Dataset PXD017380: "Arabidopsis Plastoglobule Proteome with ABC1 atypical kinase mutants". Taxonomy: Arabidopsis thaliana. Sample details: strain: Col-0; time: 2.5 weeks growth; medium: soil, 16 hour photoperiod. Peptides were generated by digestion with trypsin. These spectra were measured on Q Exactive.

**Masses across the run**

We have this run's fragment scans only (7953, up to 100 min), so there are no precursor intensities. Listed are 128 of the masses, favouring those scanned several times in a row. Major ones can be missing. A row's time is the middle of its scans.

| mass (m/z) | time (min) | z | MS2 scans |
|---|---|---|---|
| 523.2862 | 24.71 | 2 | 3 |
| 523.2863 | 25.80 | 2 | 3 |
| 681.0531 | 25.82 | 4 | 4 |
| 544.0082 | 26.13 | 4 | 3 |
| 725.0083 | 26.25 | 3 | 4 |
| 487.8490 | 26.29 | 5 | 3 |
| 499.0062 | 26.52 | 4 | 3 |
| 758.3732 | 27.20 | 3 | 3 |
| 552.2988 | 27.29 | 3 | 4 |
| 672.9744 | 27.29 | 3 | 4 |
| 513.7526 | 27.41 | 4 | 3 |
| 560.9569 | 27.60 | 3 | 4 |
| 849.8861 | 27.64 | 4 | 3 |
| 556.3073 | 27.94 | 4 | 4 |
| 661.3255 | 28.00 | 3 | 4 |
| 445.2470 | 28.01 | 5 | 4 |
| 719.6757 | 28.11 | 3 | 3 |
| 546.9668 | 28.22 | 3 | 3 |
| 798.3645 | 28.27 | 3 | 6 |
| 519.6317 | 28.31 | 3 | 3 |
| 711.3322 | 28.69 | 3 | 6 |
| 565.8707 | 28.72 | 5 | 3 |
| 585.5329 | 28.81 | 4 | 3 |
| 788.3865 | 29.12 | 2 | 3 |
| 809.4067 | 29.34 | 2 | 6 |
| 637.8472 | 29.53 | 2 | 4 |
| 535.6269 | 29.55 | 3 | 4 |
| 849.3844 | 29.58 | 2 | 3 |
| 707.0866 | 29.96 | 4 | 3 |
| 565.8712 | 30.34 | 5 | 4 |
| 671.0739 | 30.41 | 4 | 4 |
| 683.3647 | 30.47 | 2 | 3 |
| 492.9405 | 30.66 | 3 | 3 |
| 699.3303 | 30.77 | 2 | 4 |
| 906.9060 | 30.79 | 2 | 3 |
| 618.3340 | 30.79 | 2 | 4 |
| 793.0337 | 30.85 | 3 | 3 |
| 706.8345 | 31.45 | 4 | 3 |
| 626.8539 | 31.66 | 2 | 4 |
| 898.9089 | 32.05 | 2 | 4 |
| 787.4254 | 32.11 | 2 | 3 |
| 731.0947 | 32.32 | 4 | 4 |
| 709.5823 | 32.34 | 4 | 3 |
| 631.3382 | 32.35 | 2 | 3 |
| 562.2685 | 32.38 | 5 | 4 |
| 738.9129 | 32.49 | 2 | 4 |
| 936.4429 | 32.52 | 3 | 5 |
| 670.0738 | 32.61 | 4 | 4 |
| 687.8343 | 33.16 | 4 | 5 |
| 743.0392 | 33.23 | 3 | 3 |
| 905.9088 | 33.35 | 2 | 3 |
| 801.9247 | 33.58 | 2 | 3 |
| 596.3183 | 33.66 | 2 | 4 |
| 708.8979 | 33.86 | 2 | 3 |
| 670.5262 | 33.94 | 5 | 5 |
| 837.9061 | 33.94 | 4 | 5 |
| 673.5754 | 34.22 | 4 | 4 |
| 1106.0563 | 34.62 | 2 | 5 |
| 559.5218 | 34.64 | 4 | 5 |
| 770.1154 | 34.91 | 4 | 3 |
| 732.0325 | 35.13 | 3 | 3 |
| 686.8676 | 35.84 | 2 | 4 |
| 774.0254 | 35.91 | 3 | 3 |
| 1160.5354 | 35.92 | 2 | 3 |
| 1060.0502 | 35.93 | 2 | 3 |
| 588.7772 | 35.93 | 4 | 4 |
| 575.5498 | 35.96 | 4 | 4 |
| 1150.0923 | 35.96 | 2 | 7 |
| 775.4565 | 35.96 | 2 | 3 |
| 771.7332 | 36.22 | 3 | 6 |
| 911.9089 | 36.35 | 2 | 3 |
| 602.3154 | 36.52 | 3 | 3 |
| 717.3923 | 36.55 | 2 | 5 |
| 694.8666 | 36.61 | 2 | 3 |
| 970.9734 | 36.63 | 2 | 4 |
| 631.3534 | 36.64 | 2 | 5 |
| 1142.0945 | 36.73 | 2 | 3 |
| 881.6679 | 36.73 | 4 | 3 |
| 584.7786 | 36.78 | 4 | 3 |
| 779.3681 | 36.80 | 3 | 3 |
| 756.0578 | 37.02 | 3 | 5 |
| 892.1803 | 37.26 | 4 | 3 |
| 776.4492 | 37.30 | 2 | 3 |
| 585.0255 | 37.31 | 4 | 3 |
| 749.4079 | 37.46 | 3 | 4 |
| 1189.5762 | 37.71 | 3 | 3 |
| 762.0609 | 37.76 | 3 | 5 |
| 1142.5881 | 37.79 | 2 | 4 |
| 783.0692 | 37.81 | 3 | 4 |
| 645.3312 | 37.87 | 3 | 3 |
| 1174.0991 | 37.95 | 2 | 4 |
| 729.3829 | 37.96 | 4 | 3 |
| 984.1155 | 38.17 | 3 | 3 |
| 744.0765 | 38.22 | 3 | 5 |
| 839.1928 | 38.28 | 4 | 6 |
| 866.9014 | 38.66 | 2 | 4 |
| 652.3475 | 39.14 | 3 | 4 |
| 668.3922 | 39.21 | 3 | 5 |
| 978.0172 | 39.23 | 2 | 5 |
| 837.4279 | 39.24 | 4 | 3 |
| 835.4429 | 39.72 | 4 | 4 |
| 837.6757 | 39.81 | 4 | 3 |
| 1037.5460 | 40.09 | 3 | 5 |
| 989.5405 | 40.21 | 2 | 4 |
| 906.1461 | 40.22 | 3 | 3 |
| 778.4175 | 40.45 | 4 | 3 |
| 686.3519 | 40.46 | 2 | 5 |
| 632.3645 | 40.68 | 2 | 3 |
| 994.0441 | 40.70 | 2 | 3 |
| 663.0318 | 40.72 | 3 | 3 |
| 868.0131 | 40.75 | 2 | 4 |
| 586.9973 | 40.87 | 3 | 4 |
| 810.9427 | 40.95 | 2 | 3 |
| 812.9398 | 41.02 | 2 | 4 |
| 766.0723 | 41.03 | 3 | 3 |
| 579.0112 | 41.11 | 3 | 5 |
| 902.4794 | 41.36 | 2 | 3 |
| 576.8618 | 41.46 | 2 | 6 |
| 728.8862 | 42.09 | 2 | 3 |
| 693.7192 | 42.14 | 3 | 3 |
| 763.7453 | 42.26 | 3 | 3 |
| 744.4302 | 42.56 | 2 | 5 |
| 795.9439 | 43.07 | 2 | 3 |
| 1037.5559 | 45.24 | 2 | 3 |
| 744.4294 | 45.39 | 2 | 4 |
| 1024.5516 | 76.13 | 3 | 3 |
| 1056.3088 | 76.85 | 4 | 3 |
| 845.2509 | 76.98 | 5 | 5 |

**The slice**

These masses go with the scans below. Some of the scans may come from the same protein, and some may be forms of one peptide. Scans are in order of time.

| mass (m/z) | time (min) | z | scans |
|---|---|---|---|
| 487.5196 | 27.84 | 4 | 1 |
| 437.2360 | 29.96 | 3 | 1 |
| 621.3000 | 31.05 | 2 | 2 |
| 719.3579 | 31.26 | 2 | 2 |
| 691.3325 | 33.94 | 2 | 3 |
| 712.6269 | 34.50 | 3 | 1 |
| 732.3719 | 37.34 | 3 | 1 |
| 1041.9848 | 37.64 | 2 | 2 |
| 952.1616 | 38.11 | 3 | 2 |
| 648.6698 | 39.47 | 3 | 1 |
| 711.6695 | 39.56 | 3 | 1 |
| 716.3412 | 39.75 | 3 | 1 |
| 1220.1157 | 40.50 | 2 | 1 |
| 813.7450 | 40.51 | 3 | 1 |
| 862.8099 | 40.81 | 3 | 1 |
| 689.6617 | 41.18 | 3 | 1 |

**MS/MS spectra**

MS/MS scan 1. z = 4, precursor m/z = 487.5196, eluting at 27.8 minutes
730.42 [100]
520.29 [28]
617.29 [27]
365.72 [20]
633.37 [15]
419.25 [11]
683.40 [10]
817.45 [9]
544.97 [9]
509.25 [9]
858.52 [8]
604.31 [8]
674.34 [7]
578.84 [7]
Peptide call: TNVGNPHALGQKPLTFPR - 90%
Peak labels:
730.42,y6
520.29,y4
365.72,y6++
633.37,y5
544.97,y15+++
858.52,y7
578.84,y10++

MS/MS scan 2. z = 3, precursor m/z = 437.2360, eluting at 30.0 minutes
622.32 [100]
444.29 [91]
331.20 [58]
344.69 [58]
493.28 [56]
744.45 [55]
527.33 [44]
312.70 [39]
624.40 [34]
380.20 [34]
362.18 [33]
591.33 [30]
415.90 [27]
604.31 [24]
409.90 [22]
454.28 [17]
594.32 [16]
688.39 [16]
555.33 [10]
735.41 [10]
Peptide call: HLELEPM(ox)IVGR - 99%
Peak labels:
622.32,b5
444.29,y4
331.20,y3
344.69,y6++
493.28,b4
527.33,y5-CH4SO
380.20,b3
362.18,b3-H2O
591.33,y5
415.90,precursor-CH4SO+++
604.31,b5-H2O
594.32,a5
688.39,y6

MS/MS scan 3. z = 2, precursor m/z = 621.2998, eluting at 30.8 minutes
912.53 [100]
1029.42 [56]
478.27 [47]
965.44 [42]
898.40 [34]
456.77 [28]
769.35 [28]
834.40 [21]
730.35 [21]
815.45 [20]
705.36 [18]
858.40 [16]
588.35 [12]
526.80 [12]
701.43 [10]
Peptide call: VLMEM(ox)GSPFSK - 90%
Peak labels:
1029.42,y9
478.27,y4
965.44,y9-CH4SO
898.40,y8
769.35,y7
834.40,y8-CH4SO
705.36,y7-CH4SO

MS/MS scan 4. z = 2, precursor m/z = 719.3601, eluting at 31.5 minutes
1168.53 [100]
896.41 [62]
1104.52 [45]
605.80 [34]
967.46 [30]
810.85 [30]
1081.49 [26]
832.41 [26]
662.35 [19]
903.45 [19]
Peptide call: AVVSNASM(ox)WDTLK - 90%
Peak labels:
1168.53,y10
896.41,y7
1104.52,y10-CH4SO
967.46,y8
1081.49,y9
662.35,y5
903.45,y8-CH4SO

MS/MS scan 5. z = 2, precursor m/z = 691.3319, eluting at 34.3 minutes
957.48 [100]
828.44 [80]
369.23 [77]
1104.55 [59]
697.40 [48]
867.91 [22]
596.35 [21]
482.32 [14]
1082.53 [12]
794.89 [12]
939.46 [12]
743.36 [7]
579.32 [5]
Peptide call: GGYFEMTNLPPR - 50% or GGYFEMTNIPPR - 50%
Peak labels (first sequence):
957.48,y8
828.44,y7
369.23,y3
1104.55,y9
697.40,y6
596.35,y5
482.32,y4
939.46,y8-H2O
579.32,y5-NH3

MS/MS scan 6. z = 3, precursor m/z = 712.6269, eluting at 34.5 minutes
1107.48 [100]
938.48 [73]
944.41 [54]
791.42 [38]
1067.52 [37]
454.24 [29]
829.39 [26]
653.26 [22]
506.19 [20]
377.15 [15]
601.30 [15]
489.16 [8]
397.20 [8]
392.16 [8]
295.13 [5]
Peptide call: FNDEFM(ox)TQYDNNFGYSK - 99%
Peak labels:
1107.48,y9
944.41,y8
454.24,y4
829.39,y7
653.26,b5
506.19,b4
377.15,b3
601.30,y5
489.16,b4-NH3

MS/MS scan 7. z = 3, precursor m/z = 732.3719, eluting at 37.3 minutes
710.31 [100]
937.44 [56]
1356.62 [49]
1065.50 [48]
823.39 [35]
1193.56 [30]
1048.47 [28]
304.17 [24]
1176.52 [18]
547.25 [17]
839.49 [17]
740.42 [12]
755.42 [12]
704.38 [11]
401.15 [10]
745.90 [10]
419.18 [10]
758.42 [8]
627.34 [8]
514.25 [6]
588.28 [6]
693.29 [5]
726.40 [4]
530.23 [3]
Peptide call: LVLLGDEVYQQNIYQDER - 99%
Peak labels:
710.31,y5
937.44,y7
1356.62,y10
1065.50,y8
823.39,y6
1193.56,y9
1048.47,y8-NH3
304.17,y2
1176.52,y9-NH3
547.25,y4
839.49,b8
740.42,b7
419.18,y3
588.28,y9-H2O++
693.29,y5-NH3
530.23,y4-NH3

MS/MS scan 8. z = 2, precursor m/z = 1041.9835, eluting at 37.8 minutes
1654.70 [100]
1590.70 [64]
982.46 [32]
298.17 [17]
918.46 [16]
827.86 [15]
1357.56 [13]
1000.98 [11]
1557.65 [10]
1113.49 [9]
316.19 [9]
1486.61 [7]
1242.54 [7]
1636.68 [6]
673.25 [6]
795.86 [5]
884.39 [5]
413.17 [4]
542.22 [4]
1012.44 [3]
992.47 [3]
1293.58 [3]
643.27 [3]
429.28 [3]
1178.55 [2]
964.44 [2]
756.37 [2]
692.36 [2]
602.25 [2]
Peptide call: TTILPAEDEMPEIM(ox)DSFK - 99%
Peak labels:
1654.70,y14
1590.70,y14-CH4SO
982.46,y8
298.17,b3-H2O
918.46,y8-CH4SO
827.86,y14++
1357.56,y11
1557.65,y13
1113.49,y9
316.19,b3
1486.61,y12
1242.54,y10
1636.68,y14-H2O
673.25,internal-PAEDEM
795.86,y14-CH4SO++
884.39,y15++
413.17,internal-PAED
1293.58,y11-CH4SO
643.27,y5
429.28,b4
964.44,y8-H2O
756.37,y6
692.36,y6-CH4SO
602.25,internal-PEIM(ox)D

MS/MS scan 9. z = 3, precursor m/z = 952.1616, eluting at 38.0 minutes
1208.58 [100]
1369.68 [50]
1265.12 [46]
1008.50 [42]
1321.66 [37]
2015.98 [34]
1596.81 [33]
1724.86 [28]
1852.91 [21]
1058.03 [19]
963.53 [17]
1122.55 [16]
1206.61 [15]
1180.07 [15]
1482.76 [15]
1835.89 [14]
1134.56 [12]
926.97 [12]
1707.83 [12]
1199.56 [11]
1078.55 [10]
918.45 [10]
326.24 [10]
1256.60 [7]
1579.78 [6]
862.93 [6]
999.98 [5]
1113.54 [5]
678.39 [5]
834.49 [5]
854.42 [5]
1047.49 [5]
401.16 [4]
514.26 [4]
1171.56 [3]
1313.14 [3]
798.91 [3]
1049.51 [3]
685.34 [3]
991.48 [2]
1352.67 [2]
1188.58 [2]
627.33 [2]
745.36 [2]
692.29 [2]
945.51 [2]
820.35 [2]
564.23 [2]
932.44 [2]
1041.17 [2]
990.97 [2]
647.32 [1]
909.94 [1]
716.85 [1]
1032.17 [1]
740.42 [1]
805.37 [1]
Against scan 7, this peptide measures about 659.37 Da heavier. Shared peaks include that scan's b7. Moved by the same mass: scan 7's y2 to 963.53 (y8 here), y3 to 1078.55 (y9 here), y4 to 1206.61 (y10 here), y5 to 1369.68 (y11 here), y6 to 1482.76 (y12 here).
Peptide call: LVLLGDEVYQQNIYQDERPFISSK - 99%
Peak labels:
1208.58,y20++
1369.68,y11
1265.12,y21++
1008.50,y16++
1321.66,y22++
2015.98,y16
1596.81,y13
1724.86,y14
1852.91,y15
1058.03,y17++
963.53,y8
1122.55,y18++
1206.61,y10
1180.07,y19++
1482.76,y12
1835.89,y15-NH3
926.97,y15++
1707.83,y14-NH3
1199.56,y20-H2O++
1078.55,y9
918.45,y15-NH3++
326.24,b3
1256.60,y21-NH3++
1579.78,y13-NH3
862.93,y14++
999.98,y16-NH3++
1113.54,y18-H2O++
678.39,y6
834.49,y7
854.42,y14-NH3++
1171.56,y19-NH3++
1313.14,y22-NH3++
798.91,y13++
1049.51,y17-NH3++
685.34,y11++
740.42,b7

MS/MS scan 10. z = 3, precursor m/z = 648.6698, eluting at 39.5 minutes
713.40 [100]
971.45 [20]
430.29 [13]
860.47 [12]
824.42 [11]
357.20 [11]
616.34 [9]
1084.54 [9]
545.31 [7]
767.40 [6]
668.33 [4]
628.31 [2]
Peptide call: LLDDPNVGM(ox)LFPADAIAR - 45% or LLDDPNVGM(ox)IFPADAIAR - 45%
Peak labels (first sequence):
713.40,y7
971.45,b9
860.47,y8
824.42,b8
357.20,y7++
616.34,y6
1084.54,b10
545.31,y5
767.40,b7
668.33,b6

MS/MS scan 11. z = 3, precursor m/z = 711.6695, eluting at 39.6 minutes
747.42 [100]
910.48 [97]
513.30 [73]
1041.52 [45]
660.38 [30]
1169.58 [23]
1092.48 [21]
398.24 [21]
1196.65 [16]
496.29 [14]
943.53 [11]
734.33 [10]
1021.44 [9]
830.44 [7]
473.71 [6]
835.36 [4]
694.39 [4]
Peptide call: NVVC(cam)NFTEGAMYSFPQIR - 90%
Peak labels:
747.42,y6
910.48,y7
1041.52,y8
660.38,y5
1169.58,y10
1092.48,b10
496.29,y4-NH3
734.33,b6
1021.44,b9

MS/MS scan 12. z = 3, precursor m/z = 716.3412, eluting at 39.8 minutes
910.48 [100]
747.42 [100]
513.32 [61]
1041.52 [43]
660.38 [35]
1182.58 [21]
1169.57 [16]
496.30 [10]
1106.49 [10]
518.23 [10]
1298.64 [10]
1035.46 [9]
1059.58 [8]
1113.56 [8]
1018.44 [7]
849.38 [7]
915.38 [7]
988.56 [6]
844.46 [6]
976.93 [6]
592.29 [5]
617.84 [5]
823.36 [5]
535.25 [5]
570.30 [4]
Peptide call: NVVC(pam)NFTEGAMYSFPQIR - 35%
Peak labels:
910.48,y7
747.42,y6
513.32,y4
1041.52,y8
660.38,y5
1169.57,y10
496.30,y4-NH3
1106.49,b10
1298.64,y11
1035.46,b9
1018.44,b9-NH3
849.38,b7

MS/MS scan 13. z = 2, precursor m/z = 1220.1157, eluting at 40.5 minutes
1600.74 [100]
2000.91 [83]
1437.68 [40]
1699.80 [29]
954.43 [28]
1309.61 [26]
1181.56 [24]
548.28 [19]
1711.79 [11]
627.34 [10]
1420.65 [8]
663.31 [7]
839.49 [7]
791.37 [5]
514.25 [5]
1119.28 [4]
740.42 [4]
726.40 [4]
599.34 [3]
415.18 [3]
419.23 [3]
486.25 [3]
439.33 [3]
Relative to scan 7, this peptide measures about 244.12 Da heavier. Recurring here: that scan's b7 and b8. Shifted by that mass: that scan's y2 to 548.28 (y4 here), y3 to 663.31 (y5 here), y4 to 791.37 (y6 here), y5 to 954.43 (y7 here), y7 to 1181.56 (y9 here).
Peptide call: LVLLGDEVYQQNIYQDERPF - 99%
Peak labels:
1600.74,y12
2000.91,y16
1437.68,y11
1699.80,y13
954.43,y7
1309.61,y10
1181.56,y9
548.28,y4
1420.65,y11-NH3
663.31,y5
839.49,b8
791.37,y6
740.42,b7
415.18,internal-LGDE
439.33,b4

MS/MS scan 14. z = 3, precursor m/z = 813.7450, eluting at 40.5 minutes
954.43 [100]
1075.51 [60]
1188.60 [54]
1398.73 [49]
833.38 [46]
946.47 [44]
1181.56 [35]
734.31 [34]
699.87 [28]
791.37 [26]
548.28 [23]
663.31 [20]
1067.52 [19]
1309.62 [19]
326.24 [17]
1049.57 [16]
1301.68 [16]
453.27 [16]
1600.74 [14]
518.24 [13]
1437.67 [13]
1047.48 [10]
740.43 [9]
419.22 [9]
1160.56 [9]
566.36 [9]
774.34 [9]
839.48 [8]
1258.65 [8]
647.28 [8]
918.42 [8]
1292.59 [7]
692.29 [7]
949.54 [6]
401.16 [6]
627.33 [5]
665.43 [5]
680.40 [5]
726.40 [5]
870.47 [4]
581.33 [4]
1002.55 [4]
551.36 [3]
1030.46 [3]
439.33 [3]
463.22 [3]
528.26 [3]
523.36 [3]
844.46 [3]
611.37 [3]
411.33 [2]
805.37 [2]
The same neutral mass as scan 13, in a different charge state and at about the same time. Recurring here: scan 13's y4, y5, y6, y7, y9, y10, y11 and y12.
Peptide call: LVLLGDEVYQQNIYQDERPF - 99%
Peak labels:
954.43,y7
1181.56,y9
791.37,y6
548.28,y4
663.31,y5
1067.52,y8
1309.62,y10
326.24,b3
1600.74,y12
1437.67,y11
740.43,b7
774.34,y6-NH3
839.48,b8
1258.65,b11
1292.59,y10-NH3
1002.55,b9
439.33,b4
611.37,b6
411.33,a4

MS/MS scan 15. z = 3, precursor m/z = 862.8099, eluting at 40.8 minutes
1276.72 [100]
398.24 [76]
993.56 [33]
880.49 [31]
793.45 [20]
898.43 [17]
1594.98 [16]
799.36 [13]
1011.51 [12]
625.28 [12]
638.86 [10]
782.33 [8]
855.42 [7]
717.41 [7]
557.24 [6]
Peptide call: GVDADQNVVLISVPSVLSPNLAPPGK - 90%
Peak labels:
1276.72,y13
398.24,y4
880.49,y9
793.45,y8
799.36,b8
1011.51,b10
638.86,y13++
782.33,b8-NH3

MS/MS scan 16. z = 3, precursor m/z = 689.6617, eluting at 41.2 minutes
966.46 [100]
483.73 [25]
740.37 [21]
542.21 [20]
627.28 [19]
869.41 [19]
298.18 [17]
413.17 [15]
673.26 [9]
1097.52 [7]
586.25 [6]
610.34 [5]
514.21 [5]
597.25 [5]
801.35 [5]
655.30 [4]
Against scan 8, the neutral mass is about 15.99 Da lighter. Shifted by that mass: scan 8's y5 to 627.28, y6 to 740.37, y8 to 966.46, y9 to 1097.52.
Peptide call: TTILPAEDEMPEIMDSFK - 90%
Peak labels:
966.46,y8
483.73,y8++
740.37,y6
542.21,internal-PAEDE
627.28,y5
869.41,y7
298.18,b3-H2O
413.17,internal-PAED
1097.52,y9
586.25,internal-PEIMD

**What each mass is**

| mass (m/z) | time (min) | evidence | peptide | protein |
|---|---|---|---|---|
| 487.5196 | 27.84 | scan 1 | TNVGNPHALGQKPLTFPR | GGAT1 (or a close relative) |
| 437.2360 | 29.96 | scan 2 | HLELEPM(ox)IVGR | THIC |
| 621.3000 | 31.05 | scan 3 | VLMEM(ox)GSPFSK | GGAT1 |
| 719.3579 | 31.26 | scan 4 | AVVSNASM(ox)WDTLK | T8L23.23 |
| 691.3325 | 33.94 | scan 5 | GGYFEMTNLPPR (I or L uncertain) | GGAT1 (or a close relative) |
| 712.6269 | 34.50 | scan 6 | FNDEFM(ox)TQYDNNFGYSK | GGAT1 |
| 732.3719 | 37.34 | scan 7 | LVLLGDEVYQQNIYQDER | GGAT1 (or a close relative) |
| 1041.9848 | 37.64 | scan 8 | TTILPAEDEMPEIM(ox)DSFK | GGAT1 |
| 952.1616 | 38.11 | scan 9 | LVLLGDEVYQQNIYQDERPFISSK | GGAT1 (or a close relative) |
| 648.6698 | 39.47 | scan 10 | LLDDPNVGM(ox)LFPADAIAR (I or L uncertain) | GGAT1 (or a close relative) |
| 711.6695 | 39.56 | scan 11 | NVVC(cam)NFTEGAMYSFPQIR | GGAT1 |
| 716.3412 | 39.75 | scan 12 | NVVC(pam)NFTEGAMYSFPQIR (only a guess) | GGAT1, if the peptide is right |
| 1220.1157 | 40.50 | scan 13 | LVLLGDEVYQQNIYQDERPF | GGAT1 (or a close relative) |
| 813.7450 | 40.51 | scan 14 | LVLLGDEVYQQNIYQDERPF | GGAT1 (or a close relative) |
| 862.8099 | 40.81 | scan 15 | GVDADQNVVLISVPSVLSPNLAPPGK | T8L23.23 |
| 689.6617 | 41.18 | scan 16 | TTILPAEDEMPEIMDSFK | GGAT1 |

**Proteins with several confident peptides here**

- Scans 1, 3, 5, 6, 7, 8, 9, 10, 11, 13, 14 and 16: 10 peptides of Glutamate--glyoxylate aminotransferase 1 (GGAT1, Q9LR30). These scans cover residues 43-60, 71-88, 244-267, 269-279, 301-312, 379-396, 445-462 and 464-480 of its 481 residues. 6 of the peptides could also come from a close relative. Scan 12 may belong here too.
- Scans 4 and 15: 2 peptides of Uncharacterized protein T8L23.23 (T8L23.23, Q9FVS7). These scans cover residues 349-361 and 414-439 of its 578 residues.